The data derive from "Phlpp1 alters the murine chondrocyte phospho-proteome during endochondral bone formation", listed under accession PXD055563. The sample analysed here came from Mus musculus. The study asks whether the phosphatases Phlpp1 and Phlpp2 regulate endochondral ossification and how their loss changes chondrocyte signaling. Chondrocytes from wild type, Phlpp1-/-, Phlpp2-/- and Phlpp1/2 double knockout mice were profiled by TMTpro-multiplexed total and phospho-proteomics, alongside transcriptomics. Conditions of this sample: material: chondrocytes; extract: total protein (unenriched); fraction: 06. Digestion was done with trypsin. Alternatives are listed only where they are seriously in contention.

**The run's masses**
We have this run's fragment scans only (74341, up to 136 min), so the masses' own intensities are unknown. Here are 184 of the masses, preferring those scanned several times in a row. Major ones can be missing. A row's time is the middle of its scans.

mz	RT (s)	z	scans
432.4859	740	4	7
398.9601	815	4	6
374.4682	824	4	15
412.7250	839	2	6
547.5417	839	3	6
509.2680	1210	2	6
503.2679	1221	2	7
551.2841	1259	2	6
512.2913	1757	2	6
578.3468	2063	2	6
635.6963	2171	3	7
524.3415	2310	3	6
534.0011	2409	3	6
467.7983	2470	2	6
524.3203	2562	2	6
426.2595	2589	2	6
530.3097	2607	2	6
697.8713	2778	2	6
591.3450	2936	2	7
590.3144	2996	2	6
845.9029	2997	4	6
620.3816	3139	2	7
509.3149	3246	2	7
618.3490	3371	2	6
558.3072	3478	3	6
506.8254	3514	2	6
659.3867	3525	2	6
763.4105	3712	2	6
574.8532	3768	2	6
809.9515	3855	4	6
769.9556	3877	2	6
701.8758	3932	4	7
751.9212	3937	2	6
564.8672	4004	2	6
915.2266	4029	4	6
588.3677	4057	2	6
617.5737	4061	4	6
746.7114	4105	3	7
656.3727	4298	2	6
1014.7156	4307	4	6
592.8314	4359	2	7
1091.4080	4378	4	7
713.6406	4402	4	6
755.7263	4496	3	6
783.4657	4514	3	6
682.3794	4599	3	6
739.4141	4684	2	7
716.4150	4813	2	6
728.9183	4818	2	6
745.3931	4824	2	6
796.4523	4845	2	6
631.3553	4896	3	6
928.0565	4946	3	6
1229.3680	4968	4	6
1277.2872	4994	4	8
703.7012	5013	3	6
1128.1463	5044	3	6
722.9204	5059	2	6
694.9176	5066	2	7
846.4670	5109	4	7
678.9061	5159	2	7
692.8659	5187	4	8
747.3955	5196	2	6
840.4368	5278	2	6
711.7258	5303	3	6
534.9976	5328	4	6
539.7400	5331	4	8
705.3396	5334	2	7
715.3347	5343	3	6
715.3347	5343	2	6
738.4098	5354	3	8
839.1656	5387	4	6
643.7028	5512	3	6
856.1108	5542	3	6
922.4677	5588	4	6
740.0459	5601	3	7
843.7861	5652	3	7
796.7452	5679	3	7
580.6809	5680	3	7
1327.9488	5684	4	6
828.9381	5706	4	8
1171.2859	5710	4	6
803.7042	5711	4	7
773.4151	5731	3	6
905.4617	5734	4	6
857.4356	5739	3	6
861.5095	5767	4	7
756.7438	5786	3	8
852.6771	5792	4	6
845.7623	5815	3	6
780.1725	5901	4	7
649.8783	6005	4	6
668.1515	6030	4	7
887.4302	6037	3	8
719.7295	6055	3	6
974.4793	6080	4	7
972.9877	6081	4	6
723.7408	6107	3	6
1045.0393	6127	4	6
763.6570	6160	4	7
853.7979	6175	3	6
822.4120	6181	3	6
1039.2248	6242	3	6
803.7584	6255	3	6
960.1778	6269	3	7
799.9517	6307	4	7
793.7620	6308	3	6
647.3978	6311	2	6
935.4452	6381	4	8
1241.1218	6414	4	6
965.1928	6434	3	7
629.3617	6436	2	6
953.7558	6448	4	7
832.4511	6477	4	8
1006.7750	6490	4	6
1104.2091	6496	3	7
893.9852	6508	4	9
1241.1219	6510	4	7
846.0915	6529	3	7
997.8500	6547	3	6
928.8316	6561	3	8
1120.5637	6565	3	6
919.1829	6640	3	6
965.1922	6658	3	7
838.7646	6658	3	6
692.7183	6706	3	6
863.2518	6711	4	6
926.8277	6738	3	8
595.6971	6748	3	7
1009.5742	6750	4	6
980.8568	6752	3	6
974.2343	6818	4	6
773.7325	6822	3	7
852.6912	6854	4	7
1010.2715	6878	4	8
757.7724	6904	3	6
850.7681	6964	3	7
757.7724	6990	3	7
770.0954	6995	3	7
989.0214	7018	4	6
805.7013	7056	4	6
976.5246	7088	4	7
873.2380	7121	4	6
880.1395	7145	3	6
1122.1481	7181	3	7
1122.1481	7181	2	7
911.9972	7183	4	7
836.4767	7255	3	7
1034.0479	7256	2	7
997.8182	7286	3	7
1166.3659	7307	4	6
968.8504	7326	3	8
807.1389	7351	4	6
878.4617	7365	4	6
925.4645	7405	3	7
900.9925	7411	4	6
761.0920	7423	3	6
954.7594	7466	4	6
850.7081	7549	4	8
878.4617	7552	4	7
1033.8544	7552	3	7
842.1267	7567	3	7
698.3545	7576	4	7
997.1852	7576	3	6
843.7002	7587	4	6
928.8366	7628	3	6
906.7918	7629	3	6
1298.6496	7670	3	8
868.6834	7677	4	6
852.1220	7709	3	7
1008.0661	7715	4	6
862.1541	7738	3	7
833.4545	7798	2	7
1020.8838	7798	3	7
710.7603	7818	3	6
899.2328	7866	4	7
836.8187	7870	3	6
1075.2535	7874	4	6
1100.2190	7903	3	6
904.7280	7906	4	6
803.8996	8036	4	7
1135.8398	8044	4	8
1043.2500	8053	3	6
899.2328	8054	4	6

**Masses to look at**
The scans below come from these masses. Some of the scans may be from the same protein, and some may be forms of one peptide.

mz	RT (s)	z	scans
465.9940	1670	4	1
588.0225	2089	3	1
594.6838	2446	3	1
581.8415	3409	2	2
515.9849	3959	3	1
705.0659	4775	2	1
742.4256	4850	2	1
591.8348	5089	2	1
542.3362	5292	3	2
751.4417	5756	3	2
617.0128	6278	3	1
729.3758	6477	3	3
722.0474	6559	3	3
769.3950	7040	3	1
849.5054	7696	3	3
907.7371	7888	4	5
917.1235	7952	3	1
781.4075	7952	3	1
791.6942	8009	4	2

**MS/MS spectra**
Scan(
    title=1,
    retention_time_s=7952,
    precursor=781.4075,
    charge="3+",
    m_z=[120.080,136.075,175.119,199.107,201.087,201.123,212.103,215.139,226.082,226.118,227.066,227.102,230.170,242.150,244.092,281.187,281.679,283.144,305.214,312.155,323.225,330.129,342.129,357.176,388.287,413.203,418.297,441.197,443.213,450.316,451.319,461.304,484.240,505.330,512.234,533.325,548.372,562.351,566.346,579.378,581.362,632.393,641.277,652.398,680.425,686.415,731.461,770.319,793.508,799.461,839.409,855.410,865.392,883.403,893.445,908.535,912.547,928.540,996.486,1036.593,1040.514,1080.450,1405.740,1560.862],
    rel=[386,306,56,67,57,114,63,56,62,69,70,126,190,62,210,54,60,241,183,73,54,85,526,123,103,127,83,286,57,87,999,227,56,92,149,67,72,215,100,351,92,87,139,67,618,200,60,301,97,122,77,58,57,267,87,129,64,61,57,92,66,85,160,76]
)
Marked peaks: 451.319 [y1+]; 579.378 [y2+]; 680.425 [y3+]; 793.508 [y4+]; 908.535 [y5+]; 1036.593 [y6+]; 1080.450 [b9+]; 562.351 [y2-NH3+]; 281.679 [y2-NH3++]; 283.144 [a2+]; 330.129 [internal AEE]; 342.129 [internal PED]; 357.176 [internal IQD]; 441.197 [internal PEDV]; 443.213 [internal AEEL]; 512.234 [internal PEDVA]; 641.277 [internal PEDVAE]; 120.080 [Imm-F]; 136.075 [Imm-Y]; 305.214 [tag ion]
Best hit: FYPEDVAEELIQDITQK[+304.2071], good

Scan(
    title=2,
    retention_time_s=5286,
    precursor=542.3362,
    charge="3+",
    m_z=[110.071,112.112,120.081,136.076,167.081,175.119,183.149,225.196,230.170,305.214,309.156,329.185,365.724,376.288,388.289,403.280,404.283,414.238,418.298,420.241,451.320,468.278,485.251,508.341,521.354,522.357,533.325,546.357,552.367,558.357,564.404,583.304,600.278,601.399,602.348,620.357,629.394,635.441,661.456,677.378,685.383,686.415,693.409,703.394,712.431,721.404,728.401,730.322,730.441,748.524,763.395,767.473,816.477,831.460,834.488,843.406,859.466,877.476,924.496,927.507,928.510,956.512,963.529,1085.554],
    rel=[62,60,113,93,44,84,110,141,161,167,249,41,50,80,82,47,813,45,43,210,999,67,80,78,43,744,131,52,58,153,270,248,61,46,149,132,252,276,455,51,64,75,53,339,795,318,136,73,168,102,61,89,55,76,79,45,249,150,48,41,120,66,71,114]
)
Marked peaks: 451.320 [y1+]; 522.357 [y2+]; 635.441 [y3+]; 748.524 [y4+]; 404.283 [b1+]; 558.357 [b3+]; 629.394 [b4+]; 730.441 [b5+]; 877.476 [b6+]; 712.431 [b5-H2O+]; 859.466 [b6-H2O+]; 376.288 [a1+]; 601.399 [a4+]; 305.214 [tag ion]
Best hit: [+304.2071]-VPGATM[+15.9949]LLAK[+304.2071], firm

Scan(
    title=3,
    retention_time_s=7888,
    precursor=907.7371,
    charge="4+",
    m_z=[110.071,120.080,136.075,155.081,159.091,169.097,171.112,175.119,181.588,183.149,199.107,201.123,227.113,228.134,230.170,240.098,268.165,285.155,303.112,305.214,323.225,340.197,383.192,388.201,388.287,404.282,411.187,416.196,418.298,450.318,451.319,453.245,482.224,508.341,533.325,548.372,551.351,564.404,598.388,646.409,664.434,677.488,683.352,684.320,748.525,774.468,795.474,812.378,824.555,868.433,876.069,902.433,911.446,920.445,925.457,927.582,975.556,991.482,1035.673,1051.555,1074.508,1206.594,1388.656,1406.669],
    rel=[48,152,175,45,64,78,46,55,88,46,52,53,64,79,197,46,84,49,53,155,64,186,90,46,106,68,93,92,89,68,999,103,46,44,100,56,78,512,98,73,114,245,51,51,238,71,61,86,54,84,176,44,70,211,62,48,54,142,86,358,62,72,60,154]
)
Marked peaks: 451.319 [y1+]; 564.404 [y2+]; 677.488 [y3+]; 748.525 [y4+]; 1035.673 [y7+]; 171.112 [b2+]; 228.134 [b3+]; 285.155 [b4+]; 416.196 [b5+]; 683.352 [b8+]; 868.433 [b10+]; 925.457 [b11+]; 1406.669 [b16+]; 1388.656 [b16-H2O+]; 388.201 [a5+]; 155.081 [internal PG]; 169.097 [internal AP]; 199.107 [internal PT]; 201.123 [internal IS]; 268.165 [internal PGL]; 303.112 [internal GGGM]; 383.192 [internal PAVD]; 411.187 [internal PPTD]; 453.245 [internal PGLGQ]; 482.224 [internal PPTDA]; 136.075 [Imm-Y]; 305.214 [tag ion]
Best hit: LGGGMPGLGQGPPTDAPAVDTAEQVYISSLALLK[+304.2071], good

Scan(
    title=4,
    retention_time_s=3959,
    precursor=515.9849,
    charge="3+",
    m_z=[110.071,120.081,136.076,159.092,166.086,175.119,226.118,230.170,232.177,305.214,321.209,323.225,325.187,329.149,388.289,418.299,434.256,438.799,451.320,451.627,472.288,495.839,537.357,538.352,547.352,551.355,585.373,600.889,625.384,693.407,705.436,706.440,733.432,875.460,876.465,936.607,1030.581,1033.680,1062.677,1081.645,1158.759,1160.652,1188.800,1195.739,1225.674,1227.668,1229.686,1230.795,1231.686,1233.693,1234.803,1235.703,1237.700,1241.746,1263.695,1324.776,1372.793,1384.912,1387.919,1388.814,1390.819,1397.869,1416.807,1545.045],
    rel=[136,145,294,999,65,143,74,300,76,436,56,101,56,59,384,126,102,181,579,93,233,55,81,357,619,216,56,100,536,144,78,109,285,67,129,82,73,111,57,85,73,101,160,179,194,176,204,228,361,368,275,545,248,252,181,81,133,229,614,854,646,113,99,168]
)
Marked peaks: no ion series assigned
Best hit: no confident match

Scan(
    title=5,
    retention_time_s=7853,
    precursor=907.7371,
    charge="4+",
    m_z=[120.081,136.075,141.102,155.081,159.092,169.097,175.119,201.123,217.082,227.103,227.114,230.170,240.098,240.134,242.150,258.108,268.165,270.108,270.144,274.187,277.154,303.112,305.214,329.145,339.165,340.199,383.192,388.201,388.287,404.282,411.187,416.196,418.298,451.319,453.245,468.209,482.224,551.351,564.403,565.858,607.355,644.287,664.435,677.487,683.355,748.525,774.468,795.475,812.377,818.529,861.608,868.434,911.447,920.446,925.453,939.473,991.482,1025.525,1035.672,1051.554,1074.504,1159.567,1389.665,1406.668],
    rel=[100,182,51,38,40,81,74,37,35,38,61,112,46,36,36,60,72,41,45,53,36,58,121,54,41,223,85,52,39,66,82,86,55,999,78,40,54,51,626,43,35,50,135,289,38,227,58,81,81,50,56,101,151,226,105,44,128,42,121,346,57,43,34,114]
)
The same precursor as scan 3. The peaks in common include that scan's b10+, b11+, b16+, y1+, y2+, y3+, y4+ and y7+.
Marked peaks: 451.319 [y1+]; 564.403 [y2+]; 677.487 [y3+]; 748.525 [y4+]; 861.608 [y5+]; 1035.672 [y7+]; 416.196 [b5+]; 683.355 [b8+]; 868.434 [b10+]; 925.453 [b11+]; 1406.668 [b16+]; 388.201 [a5+]; 141.102 [internal AP-CO]; 155.081 [internal PG]; 169.097 [internal AP]; 201.123 [internal IS]; 217.082 [internal TD]; 240.098 [internal EQ-H2O]; 240.134 [internal APA]; 258.108 [internal EQ]; 268.165 [internal PGL]; 277.154 [internal YI]; 303.112 [internal GGGM]; 329.145 [internal AEQ]; 383.192 [internal PAVD]; 411.187 [internal PPTD]; 453.245 [internal PGLGQ]; 482.224 [internal PPTDA]; 136.075 [Imm-Y]; 305.214 [tag ion]
Best hit: LGGGMPGLGQGPPTDAPAVDTAEQVYISSLALLK[+304.2071], good

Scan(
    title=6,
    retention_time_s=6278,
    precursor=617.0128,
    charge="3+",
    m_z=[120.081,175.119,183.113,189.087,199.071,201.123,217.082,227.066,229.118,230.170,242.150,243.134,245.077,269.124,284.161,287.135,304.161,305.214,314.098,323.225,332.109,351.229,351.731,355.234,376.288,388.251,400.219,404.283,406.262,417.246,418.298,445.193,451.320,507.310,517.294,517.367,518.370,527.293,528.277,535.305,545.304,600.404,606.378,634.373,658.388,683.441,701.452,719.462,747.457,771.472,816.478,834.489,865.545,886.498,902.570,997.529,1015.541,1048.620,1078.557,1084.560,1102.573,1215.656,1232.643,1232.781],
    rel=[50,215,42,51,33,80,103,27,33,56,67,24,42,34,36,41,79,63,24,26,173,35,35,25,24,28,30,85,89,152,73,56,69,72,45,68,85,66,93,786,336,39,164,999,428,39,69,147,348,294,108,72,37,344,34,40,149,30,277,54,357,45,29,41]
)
Marked peaks: 175.119 [y1+]; 304.161 [y2+]; 417.246 [y3+]; 545.304 [y4+]; 658.388 [y5+]; 771.472 [y6+]; 886.498 [y7+]; 1015.541 [y8+]; 1102.573 [y9+]; 1215.656 [y10+]; 406.262 [b1+]; 535.305 [b2+]; 634.373 [b3+]; 747.457 [b4+]; 834.489 [b5+]; 1078.557 [b7+]; 287.135 [y2-NH3+]; 400.219 [y3-NH3+]; 527.293 [y4-H2O+]; 528.277 [y4-NH3+]; 997.529 [y8-H2O+]; 1084.560 [y9-H2O+]; 517.294 [b2-H2O+]; 816.478 [b5-H2O+]; 507.310 [a2+]; 606.378 [a3+]; 719.462 [a4+]; 183.113 [internal LS-H2O]; 189.087 [internal SE-CO]; 199.071 [internal SE-H2O]; 201.123 [internal LS]; 217.082 [internal SE]; 227.066 [internal ED-H2O]; 229.118 [internal EV]; 242.150 [internal LQ]; 243.134 [internal IE]; 245.077 [internal ED]; 314.098 [internal SED-H2O]; 332.109 [internal SED]; 355.234 [internal LLQ]; 445.193 [internal LSED]; 305.214 [tag ion]
Best hit: [+304.2071]-TEVLSEDLLQIER, firm

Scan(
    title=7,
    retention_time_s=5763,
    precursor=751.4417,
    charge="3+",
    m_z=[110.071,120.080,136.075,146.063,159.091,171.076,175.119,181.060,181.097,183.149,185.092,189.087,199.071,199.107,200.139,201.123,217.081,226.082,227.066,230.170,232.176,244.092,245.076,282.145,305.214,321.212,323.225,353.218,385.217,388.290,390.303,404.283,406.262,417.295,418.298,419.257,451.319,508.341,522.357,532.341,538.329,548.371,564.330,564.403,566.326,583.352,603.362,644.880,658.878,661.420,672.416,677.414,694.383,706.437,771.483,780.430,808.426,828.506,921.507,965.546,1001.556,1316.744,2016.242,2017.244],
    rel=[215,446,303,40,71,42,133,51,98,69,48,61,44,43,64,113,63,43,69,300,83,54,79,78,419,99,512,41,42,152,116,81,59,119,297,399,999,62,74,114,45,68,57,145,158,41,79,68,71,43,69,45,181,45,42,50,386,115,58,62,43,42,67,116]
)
Marked peaks: 451.319 [y1+]; 508.341 [y2+]; 419.257 [y5++]; 1316.744 [b9+]; 658.878 [b9++]; 1001.556 [b6-NH3+]; 305.214 [tag ion]
Best hit: [+304.2071]-SREVLELGQVLDTGK[+304.2071], good

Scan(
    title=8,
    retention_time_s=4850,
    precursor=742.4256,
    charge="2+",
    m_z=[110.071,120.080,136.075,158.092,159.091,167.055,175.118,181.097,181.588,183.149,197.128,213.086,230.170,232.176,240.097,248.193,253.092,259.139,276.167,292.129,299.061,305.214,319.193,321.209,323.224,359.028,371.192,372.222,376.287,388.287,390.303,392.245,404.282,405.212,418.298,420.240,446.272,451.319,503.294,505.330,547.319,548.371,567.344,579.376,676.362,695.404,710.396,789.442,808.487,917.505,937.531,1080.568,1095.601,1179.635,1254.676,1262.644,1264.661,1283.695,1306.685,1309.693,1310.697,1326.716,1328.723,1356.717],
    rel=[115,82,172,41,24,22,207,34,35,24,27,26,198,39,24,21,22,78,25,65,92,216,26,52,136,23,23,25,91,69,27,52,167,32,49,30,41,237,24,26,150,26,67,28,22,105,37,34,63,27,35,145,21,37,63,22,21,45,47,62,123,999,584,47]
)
Marked peaks: 175.118 [y1+]; 276.167 [y2+]; 446.272 [y4+]; 547.319 [y5+]; 676.362 [y6+]; 789.442 [y7+]; 917.505 [y8+]; 1080.568 [y9+]; 404.282 [b1+]; 567.344 [b2+]; 695.404 [b3+]; 808.487 [b4+]; 937.531 [b5+]; 1095.601 [b7+]; 158.092 [y1-NH3+]; 259.139 [y2-NH3+]; 372.222 [y3-NH3+]; 376.287 [a1+]; 371.192 [internal QLE]; 405.212 [internal YQL]; 136.075 [Imm-Y]; 305.214 [tag ion]
Best hit: [+304.2071]-VYQLETGLTR, firm

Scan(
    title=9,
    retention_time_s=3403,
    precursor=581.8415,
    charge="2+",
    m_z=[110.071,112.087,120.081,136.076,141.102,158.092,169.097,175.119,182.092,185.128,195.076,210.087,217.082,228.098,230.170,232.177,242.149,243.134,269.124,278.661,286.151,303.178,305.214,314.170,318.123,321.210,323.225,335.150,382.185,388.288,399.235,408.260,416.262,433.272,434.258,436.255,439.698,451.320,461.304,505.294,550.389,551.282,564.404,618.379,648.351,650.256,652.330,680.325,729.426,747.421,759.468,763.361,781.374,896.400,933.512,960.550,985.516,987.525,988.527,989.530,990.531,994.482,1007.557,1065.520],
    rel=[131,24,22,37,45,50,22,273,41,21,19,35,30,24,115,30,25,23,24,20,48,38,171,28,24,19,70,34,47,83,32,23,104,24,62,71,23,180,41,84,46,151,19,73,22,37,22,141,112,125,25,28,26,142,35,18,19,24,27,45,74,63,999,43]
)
Marked peaks: 175.119 [y1+]; 303.178 [y2+]; 416.262 [y3+]; 729.426 [y6+]; 434.258 [b1+]; 505.294 [b2+]; 618.379 [b3+]; 747.421 [b4+]; 158.092 [y1-NH3+]; 286.151 [y2-NH3+]; 399.235 [y3-NH3+]; 314.170 [internal ALE]; 112.087 [Imm-R-NH3]; 305.214 [tag ion]
Best hit: [+304.2071]-EALELQR, firm

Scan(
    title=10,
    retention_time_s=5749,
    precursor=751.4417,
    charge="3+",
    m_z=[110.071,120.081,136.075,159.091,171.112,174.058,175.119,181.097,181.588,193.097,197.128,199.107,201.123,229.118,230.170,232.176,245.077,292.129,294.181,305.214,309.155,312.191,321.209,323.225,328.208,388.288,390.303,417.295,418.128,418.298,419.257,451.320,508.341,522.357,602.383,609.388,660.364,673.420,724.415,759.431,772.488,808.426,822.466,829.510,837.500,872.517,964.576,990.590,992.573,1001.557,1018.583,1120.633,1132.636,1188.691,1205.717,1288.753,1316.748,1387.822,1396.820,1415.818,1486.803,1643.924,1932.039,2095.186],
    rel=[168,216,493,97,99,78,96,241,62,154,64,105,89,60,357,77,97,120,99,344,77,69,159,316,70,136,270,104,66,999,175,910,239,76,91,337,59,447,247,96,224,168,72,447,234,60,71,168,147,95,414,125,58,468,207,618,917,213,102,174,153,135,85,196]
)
Same precursor as scan 7 and at about the same time. The peaks in common include that scan's b9+, y1+, y2+ and y5++.
Marked peaks: 451.320 [y1+]; 508.341 [y2+]; 609.388 [y3+]; 724.415 [y4+]; 837.500 [y5+]; 419.257 [y5++]; 1018.583 [b6+]; 1188.691 [b8+]; 1316.748 [b9+]; 1415.818 [b10+]; 1643.924 [b12+]; 822.466 [b12++]; 660.364 [b3-NH3+]; 759.431 [b4-NH3+]; 872.517 [b5-NH3+]; 1001.557 [b6-NH3+]; 990.590 [a6+]; 1288.753 [a9+]; 1387.822 [a10+]; 305.214 [tag ion]
Best hit: [+304.2071]-SREVLELGQVLDTGK[+304.2071], firm

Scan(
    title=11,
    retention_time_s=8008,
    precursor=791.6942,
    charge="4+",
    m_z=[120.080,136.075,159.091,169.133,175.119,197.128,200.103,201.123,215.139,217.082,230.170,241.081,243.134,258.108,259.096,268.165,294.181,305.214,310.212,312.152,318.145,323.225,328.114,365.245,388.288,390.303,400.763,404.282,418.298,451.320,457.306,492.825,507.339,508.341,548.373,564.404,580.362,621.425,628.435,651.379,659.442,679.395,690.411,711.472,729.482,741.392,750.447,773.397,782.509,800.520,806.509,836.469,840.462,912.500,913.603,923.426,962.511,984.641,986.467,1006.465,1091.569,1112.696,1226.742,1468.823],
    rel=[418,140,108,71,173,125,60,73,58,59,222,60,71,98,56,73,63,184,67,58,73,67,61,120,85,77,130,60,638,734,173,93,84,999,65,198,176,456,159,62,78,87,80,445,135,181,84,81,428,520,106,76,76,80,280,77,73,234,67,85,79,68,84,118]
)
Marked peaks: 451.320 [y1+]; 508.341 [y2+]; 621.425 [y3+]; 418.298 [b1+]; 628.435 [b3+]; 729.482 [b4+]; 800.520 [b5+]; 913.603 [b6+]; 984.641 [b7+]; 1112.696 [b8+]; 1226.742 [b9+]; 711.472 [b4-H2O+]; 782.509 [b5-H2O+]; 1468.823 [b11-NH3+]; 390.303 [a1+]; 197.128 [internal LT-H2O]; 200.103 [internal AQ]; 201.123 [internal SL]; 215.139 [internal LT]; 217.082 [internal ES]; 243.134 [internal LE]; 258.108 [internal QE]; 305.214 [tag ion]
Best hit: [+304.2071]-LPLTALAQNMQEASAQLEESLLGK[+304.2071], good

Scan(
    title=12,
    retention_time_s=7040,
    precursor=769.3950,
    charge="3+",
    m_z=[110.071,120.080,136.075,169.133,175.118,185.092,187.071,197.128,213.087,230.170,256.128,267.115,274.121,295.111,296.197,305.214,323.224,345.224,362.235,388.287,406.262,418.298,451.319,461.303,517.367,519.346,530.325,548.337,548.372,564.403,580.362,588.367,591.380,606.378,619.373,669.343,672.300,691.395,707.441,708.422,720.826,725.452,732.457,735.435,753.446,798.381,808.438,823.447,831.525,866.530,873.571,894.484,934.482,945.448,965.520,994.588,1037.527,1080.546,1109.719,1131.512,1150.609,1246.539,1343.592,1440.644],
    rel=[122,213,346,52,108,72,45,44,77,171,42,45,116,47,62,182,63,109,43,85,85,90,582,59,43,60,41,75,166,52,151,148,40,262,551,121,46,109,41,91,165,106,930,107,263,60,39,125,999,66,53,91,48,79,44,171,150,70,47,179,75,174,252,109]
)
Marked peaks: 175.118 [y1+]; 669.343 [y5+]; 798.381 [y6+]; 945.448 [y7+]; 1131.512 [y9+]; 1246.539 [y10+]; 1343.592 [y11+]; 672.300 [y11++]; 1440.644 [y12+]; 720.826 [y12++]; 406.262 [b1+]; 519.346 [b2+]; 606.378 [b3+]; 753.446 [b4+]; 866.530 [b5+]; 588.367 [b3-H2O+]; 735.435 [b4-H2O+]; 725.452 [a4+]; 120.080 [Imm-F]; 136.075 [Imm-Y]; 305.214 [tag ion]
Best hit: [+304.2071]-TISFIPPDGEFELMSYR, firm
Another precursor seems to contribute: [+304.2071]-GVSAIVYMVDAADQEK[+304.2071], 3+, precursor 768.75. Ions: 451.319 [y1+]; 461.303 [b2+]; 548.337 [b3+]; 580.362 [y2+]; 619.373 [b4+]; 708.422 [y3+]; 732.457 [b5+]; 823.447 [y4+]; 831.525 [b6+]; 894.484 [y5+]; 965.520 [y6+]; 994.588 [b7+]; 1080.546 [y7+]

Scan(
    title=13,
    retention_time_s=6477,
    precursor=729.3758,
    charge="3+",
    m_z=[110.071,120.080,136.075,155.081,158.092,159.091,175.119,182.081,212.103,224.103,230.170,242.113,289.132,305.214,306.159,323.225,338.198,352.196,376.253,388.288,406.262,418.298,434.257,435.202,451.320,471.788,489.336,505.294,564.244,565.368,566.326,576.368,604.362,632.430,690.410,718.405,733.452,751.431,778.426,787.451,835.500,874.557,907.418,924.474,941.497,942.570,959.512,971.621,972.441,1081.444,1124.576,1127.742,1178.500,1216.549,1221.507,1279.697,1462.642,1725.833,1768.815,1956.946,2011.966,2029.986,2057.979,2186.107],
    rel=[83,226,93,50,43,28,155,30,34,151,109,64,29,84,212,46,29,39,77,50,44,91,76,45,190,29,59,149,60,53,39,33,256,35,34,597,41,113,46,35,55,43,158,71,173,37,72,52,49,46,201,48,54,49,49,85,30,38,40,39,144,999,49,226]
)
Marked peaks: 175.119 [y1+]; 306.159 [y2+]; 435.202 [y3+]; 564.244 [y4+]; 907.418 [y7+]; 1768.815 [y15+]; 418.298 [b1+]; 565.368 [b2+]; 835.500 [b5+]; 1279.697 [b9+]; 158.092 [y1-NH3+]; 289.132 [y2-NH3+]; 1221.507 [y10-NH3+]; 2186.107 [parent+]; 120.080 [Imm-F]; 305.214 [tag ion]
Best hit: [+304.2071]-LFVGNLPPDITEEEMR, carrying a sodium ion in place of a proton (+21.982 Da) at an undetermined site, good

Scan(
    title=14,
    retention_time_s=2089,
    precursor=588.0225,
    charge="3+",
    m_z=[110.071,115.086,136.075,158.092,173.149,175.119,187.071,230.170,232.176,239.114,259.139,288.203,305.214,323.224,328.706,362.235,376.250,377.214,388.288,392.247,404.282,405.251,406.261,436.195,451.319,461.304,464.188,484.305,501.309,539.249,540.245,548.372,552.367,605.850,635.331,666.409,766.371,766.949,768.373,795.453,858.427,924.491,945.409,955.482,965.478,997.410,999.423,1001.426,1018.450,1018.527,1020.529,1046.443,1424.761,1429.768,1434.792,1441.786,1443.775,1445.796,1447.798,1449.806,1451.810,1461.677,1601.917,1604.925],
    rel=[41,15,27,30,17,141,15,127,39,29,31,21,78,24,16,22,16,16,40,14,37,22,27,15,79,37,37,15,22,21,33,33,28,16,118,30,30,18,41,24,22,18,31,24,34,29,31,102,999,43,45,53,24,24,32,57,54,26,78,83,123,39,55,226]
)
Marked peaks: 451.319 [y1+]; 552.367 [y2+]; 666.409 [y3+]; 795.453 [y4+]; 924.491 [y5+]; 406.261 [b1+]; 484.305 [b3++]; 605.850 [b5++]; 305.214 [tag ion]
Best hit: [+304.2071]-TK[+304.2071]EENTK[+304.2071], good

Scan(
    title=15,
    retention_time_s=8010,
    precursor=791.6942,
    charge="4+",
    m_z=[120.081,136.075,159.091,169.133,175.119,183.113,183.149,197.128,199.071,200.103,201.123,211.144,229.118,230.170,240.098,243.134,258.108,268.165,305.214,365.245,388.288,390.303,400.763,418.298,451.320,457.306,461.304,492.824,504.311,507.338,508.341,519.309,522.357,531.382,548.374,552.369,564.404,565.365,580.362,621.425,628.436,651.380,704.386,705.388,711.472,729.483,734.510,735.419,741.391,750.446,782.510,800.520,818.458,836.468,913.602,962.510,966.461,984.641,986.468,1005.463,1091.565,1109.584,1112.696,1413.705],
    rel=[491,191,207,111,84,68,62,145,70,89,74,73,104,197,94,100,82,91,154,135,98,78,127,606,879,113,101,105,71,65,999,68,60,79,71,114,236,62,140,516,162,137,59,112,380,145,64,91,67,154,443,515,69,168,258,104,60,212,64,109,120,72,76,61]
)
Same precursor as scan 11 and at about the same time. Recurring here: that scan's b4+, b5+, b6+, b7+, b8+, y1+, y2+ and y3+.
Marked peaks: 451.320 [y1+]; 508.341 [y2+]; 621.425 [y3+]; 734.510 [y4+]; 418.298 [b1+]; 628.436 [b3+]; 729.483 [b4+]; 800.520 [b5+]; 913.602 [b6+]; 984.641 [b7+]; 1112.696 [b8+]; 711.472 [b4-H2O+]; 782.510 [b5-H2O+]; 390.303 [a1+]; 183.113 [internal SL-H2O]; 183.149 [internal PL-CO]; 200.103 [internal AQ]; 201.123 [internal SL]; 211.144 [internal PL]; 240.098 [internal QE-H2O]; 243.134 [internal LE]; 258.108 [internal QE]; 305.214 [tag ion]
Best hit: [+304.2071]-LPLTALAQNMQEASAQLEESLLGK[+304.2071], good

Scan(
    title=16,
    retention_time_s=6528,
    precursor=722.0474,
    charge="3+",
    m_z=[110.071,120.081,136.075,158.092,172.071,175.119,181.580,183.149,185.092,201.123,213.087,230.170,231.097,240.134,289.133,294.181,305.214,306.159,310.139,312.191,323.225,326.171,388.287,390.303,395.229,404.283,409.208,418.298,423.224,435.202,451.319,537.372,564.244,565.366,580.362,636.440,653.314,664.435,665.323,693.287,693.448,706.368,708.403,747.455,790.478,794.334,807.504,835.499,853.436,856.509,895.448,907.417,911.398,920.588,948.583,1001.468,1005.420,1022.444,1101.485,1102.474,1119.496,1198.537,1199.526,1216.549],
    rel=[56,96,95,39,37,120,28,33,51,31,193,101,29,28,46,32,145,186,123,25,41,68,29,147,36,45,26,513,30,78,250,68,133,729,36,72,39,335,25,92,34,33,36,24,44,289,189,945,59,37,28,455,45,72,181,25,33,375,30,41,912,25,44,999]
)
Against scan 13, this peptide measures about 21.99 Da lighter. The peaks in common include that scan's b1+, b2+, b5+, y1+, y2+, y3+, y4+ and y7+.
Marked peaks: 175.119 [y1+]; 306.159 [y2+]; 435.202 [y3+]; 564.244 [y4+]; 693.287 [y5+]; 794.334 [y6+]; 907.417 [y7+]; 1022.444 [y8+]; 1119.496 [y9+]; 1216.549 [y10+]; 665.323 [y11++]; 418.298 [b1+]; 565.366 [b2+]; 664.435 [b3+]; 835.499 [b5+]; 948.583 [b6+]; 158.092 [y1-NH3+]; 289.133 [y2-NH3+]; 1005.420 [y8-NH3+]; 1101.485 [y9-H2O+]; 1102.474 [y9-NH3+]; 1198.537 [y10-H2O+]; 1199.526 [y10-NH3+]; 390.303 [a1+]; 537.372 [a2+]; 636.440 [a3+]; 807.504 [a5+]; 920.588 [a6+]; 172.071 [internal GN]; 185.092 [internal PD-CO]; 213.087 [internal PD]; 231.097 [internal TE]; 310.139 [internal PPD]; 326.171 [internal PDI]; 423.224 [internal LPPD]; 653.314 [internal PPDITE]; 120.081 [Imm-F]; 305.214 [tag ion]
Best hit: [+304.2071]-LFVGNLPPDITEEEMR, firm

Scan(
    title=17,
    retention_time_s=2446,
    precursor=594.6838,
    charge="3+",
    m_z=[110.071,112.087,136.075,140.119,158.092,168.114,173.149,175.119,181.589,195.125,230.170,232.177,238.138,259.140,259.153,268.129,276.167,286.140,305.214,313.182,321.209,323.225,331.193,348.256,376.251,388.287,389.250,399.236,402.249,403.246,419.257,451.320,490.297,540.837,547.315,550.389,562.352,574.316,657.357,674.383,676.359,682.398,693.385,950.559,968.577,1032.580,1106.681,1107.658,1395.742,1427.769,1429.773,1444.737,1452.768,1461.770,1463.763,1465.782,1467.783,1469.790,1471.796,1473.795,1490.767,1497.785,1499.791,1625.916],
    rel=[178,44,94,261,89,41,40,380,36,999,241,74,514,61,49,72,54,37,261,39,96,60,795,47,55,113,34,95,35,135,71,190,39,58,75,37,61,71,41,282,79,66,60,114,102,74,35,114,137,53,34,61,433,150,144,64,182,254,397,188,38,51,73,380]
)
Marked peaks: 175.119 [y1+]; 276.167 [y2+]; 389.250 [y3+]; 490.297 [y4+]; 674.383 [y6+]; 1106.681 [y7+]; 682.398 [y9++]; 419.257 [b1+]; 547.315 [b2+]; 676.359 [b3+]; 158.092 [y1-NH3+]; 259.140 [y2-NH3+]; 657.357 [y6-NH3+]; 112.087 [Imm-R-NH3]; 305.214 [tag ion]
Best hit: [+304.2071]-NQEK[+304.2071]PSTLTR, good

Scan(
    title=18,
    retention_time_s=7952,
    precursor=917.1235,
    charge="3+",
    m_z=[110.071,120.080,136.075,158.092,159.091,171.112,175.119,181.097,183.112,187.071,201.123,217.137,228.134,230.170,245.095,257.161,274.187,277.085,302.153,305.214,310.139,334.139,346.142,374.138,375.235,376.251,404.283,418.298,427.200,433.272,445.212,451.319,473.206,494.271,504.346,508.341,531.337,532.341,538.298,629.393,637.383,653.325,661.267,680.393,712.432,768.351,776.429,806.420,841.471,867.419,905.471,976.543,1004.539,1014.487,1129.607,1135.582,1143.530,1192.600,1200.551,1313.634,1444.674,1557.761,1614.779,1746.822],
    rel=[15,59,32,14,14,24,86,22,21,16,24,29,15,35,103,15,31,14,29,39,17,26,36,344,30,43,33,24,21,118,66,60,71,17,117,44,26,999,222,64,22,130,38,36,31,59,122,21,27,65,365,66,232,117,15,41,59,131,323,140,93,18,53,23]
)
Marked peaks: 175.119 [y1+]; 274.187 [y2+]; 375.235 [y3+]; 538.298 [y4+]; 653.325 [y5+]; 768.351 [y6+]; 867.419 [y7+]; 1014.487 [y8+]; 1143.530 [y9+]; 1200.551 [y10+]; 1313.634 [y11+]; 1444.674 [y12+]; 1557.761 [y13+]; 1614.779 [y14+]; 376.251 [b1+]; 433.272 [b2+]; 532.341 [b3+]; 629.393 [b4+]; 776.429 [b5+]; 905.471 [b6+]; 1004.539 [b7+]; 1135.582 [b8+]; 1192.600 [b9+]; 158.092 [y1-NH3+]; 257.161 [y2-NH3+]; 712.432 [b5-CH4SO+]; 841.471 [b6-CH4SO+]; 504.346 [a3+]; 976.543 [a7+]; 171.112 [internal GL]; 183.112 [internal TV-H2O]; 187.071 [internal GE]; 201.123 [internal TV]; 245.095 [internal PM[+15.9949]]; 277.085 [internal M[+15.9949]E]; 302.153 [internal MGL]; 334.139 [internal GEF]; 374.138 [internal PM[+15.9949]E]; 473.206 [internal VPM[+15.9949]E]; 661.267 [internal PM[+15.9949]EVMG]; 120.080 [Imm-F]; 136.075 [Imm-Y]; 305.214 [tag ion]
Best hit: [+304.2071]-AGVPM[+15.9949]EVMGLMLGEFVDDYTVR, firm

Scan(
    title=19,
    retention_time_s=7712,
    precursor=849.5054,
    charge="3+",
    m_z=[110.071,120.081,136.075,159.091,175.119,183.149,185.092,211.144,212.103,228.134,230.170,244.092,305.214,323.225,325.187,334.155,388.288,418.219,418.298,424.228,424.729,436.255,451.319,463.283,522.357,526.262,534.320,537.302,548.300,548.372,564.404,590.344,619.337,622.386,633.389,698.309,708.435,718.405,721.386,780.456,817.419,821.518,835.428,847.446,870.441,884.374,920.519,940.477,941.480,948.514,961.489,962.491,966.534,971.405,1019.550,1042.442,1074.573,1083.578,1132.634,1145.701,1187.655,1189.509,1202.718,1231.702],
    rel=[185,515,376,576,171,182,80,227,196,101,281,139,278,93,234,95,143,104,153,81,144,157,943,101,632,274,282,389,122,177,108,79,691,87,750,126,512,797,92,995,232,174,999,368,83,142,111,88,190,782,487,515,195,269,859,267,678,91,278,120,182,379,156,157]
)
Marked peaks: 451.319 [y1+]; 522.357 [y2+]; 708.435 [y3+]; 821.518 [y4+]; 1145.701 [y7+]; 1202.718 [y8+]; 436.255 [b1+]; 537.302 [b2+]; 721.386 [b4+]; 835.428 [b5+]; 948.514 [b6+]; 1019.550 [b7+]; 1132.634 [b8+]; 1231.702 [b9+]; 817.419 [b5-H2O+]; 920.519 [a6+]; 325.187 [internal PNL]; 159.091 [Imm-W]; 305.214 [tag ion]
Best hit: [+304.2071]-MTPSNIAIVLGPNLLWAK[+304.2071], firm

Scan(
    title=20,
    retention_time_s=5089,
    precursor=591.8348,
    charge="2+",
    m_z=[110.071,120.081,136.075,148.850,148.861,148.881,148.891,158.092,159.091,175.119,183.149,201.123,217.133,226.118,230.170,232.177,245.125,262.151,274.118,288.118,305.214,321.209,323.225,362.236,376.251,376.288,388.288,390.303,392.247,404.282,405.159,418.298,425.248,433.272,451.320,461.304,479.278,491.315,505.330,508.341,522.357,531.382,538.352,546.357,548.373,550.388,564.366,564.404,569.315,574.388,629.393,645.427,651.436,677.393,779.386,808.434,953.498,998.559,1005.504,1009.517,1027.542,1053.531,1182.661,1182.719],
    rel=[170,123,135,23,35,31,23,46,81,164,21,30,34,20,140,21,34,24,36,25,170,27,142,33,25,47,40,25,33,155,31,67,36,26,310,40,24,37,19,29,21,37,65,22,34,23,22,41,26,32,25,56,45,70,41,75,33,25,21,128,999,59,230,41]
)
Marked peaks: 175.119 [y1+]; 262.151 [y2+]; 779.386 [y6+]; 404.282 [b1+]; 491.315 [b2+]; 677.393 [b3+]; 808.434 [b4+]; 158.092 [y1-NH3+]; 245.125 [y2-NH3+]; 376.288 [a1+]; 1182.661 [parent+]; 159.091 [Imm-W]; 305.214 [tag ion]
Best hit: [+304.2071]-VSWMISR, firm

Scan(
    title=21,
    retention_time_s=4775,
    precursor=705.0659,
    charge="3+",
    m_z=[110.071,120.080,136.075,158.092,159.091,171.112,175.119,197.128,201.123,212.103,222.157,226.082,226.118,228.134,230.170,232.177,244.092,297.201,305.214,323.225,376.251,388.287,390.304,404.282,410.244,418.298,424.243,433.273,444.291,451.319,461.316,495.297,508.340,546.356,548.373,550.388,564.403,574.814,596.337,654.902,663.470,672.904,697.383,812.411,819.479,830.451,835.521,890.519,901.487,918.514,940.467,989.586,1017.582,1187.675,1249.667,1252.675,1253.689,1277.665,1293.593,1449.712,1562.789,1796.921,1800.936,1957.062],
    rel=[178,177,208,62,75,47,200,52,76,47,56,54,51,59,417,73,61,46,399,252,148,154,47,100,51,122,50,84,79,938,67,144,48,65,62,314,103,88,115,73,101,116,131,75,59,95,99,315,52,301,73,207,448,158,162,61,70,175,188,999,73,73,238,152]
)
Marked peaks: 451.319 [y1+]; 550.388 [y2+]; 663.470 [y3+]; 835.521 [y5+]; 461.316 [b1+]; 424.243 [b5++]; 918.514 [b6+]; 1017.582 [b7+]; 574.814 [b8++]; 1277.665 [b9+]; 1449.712 [b11+]; 1562.789 [b12+]; 830.451 [b5-NH3+]; 901.487 [b6-NH3+]; 890.519 [a6+]; 989.586 [a7+]; 1249.667 [a9+]; 305.214 [tag ion]
Best hit: [+304.2071]-RPASMAVMEGDLVK[+304.2071] via the M+1 peak, firm

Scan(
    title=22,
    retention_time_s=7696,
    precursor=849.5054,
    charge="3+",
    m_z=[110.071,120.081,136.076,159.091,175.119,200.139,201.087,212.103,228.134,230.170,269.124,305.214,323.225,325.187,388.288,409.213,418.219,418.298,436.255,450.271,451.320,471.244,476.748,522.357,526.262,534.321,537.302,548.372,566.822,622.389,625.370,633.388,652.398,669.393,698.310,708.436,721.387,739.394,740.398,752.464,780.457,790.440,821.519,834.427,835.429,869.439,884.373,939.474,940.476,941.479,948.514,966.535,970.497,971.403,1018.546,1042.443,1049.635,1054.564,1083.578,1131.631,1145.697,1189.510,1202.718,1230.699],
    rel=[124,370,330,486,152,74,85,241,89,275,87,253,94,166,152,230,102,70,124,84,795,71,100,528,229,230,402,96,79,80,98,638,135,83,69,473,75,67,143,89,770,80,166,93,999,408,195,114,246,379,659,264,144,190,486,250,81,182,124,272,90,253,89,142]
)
The same precursor as scan 19 and at about the same time. Recurring here: scan 19's b5+, b6+, y1+, y2+, y3+, y4+, y7+ and y8+.
Marked peaks: 451.320 [y1+]; 522.357 [y2+]; 708.436 [y3+]; 821.519 [y4+]; 1145.697 [y7+]; 1202.718 [y8+]; 436.255 [b1+]; 537.302 [b2+]; 721.387 [b4+]; 835.429 [b5+]; 948.514 [b6+]; 269.124 [internal GPN]; 325.187 [internal PNL]; 159.091 [Imm-W]; 305.214 [tag ion]
Best hit: [+304.2071]-MTPSNIAIVLGPNLLWAK[+304.2071], firm

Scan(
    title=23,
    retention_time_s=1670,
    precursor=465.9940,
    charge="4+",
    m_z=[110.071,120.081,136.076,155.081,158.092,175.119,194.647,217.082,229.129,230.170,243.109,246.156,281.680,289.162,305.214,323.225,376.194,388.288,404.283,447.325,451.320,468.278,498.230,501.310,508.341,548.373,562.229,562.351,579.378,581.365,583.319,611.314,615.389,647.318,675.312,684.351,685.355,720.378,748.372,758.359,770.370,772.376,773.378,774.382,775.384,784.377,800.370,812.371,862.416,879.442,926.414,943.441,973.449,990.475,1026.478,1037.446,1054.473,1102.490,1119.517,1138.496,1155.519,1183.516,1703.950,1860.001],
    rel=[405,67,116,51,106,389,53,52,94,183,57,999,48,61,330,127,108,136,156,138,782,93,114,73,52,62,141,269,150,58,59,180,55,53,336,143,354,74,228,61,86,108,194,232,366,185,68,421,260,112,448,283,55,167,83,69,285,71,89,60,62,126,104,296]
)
Marked peaks: 451.320 [y1+]; 579.378 [y2+]; 468.278 [y5++]; 562.229 [b4+]; 675.312 [b5+]; 812.371 [b6+]; 926.414 [b7+]; 1054.473 [b8+]; 1183.516 [b9+]; 562.351 [y2-NH3+]; 281.680 [y2-NH3++]; 498.230 [b4-CH4SO+]; 611.314 [b5-CH4SO+]; 748.372 [b6-CH4SO+]; 862.416 [b7-CH4SO+]; 990.475 [b8-CH4SO+]; 1037.446 [b8-NH3+]; 1119.517 [b9-CH4SO+]; 647.318 [a5+]; 784.377 [a6+]; 1026.478 [a8+]; 1155.519 [a9+]; 110.071 [Imm-H]; 305.214 [tag ion]
Best hit: RM[+15.9949]EELHNQEVQK[+304.2071], firm

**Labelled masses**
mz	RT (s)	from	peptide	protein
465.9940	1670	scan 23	RM[+15.9949]EELHNQEVQK[+304.2071]	Nono
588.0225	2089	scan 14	[+304.2071]-TK[+304.2071]EENTK[+304.2071]	Rpap3
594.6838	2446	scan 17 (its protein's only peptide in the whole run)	[+304.2071]-NQEK[+304.2071]PSTLTR	Cers6 (rests on one peptide)
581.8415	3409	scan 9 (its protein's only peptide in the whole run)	[+304.2071]-EALELQR	Dhx33 (rests on one peptide)
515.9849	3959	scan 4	unlabelled	-
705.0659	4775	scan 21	[+304.2071]-RPASMAVMEGDLVK[+304.2071] via the M+1 peak	Arhgap17
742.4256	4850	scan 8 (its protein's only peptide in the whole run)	[+304.2071]-VYQLETGLTR	Csgalnact1 (rests on one peptide)
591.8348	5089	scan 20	[+304.2071]-VSWMISR	Reep3
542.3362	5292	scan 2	[+304.2071]-VPGATM[+15.9949]LLAK[+304.2071]	Aldh6a1
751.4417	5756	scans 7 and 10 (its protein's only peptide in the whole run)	[+304.2071]-SREVLELGQVLDTGK[+304.2071]	Cnpy4 (rests on one peptide)
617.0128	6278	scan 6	[+304.2071]-TEVLSEDLLQIER	Arhgap17
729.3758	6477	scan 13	[+304.2071]-LFVGNLPPDITEEEMR + a sodium ion in place of a proton (+21.982 Da) (site open)	Nono
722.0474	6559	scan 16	[+304.2071]-LFVGNLPPDITEEEMR	Nono
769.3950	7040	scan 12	[+304.2071]-TISFIPPDGEFELMSYR	Ap1m1
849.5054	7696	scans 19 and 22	[+304.2071]-MTPSNIAIVLGPNLLWAK[+304.2071]	Arhgap17
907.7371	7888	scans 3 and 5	LGGGMPGLGQGPPTDAPAVDTAEQVYISSLALLK[+304.2071]	Psmd14
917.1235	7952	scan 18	[+304.2071]-AGVPM[+15.9949]EVMGLMLGEFVDDYTVR	Psmd14
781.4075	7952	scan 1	FYPEDVAEELIQDITQK[+304.2071]	Ezr
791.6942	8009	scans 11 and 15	[+304.2071]-LPLTALAQNMQEASAQLEESLLGK[+304.2071]	Arhgap17

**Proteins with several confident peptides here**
- Scans 3, 5 and 18: 2 peptides of 26S proteasome non-ATPase regulatory subunit 14 (Psmd14, O35593). These scans cover residues 7-40 and 47-68 of its 310 residues.
- Scans 6, 11, 15, 19, 21 and 22: 4 peptides of Rho GTPase-activating protein 17 (Arhgap17, Q3UIA2). These scans cover residues 22-34, 69-92, 394-411 and 481-494 of its 846 residues.
- Scans 13, 16 and 23: 2 peptides of Non-POU domain-containing octamer-binding protein (Nono, Q99K48). These scans cover residues 78-93 and 327-338 of its 473 residues.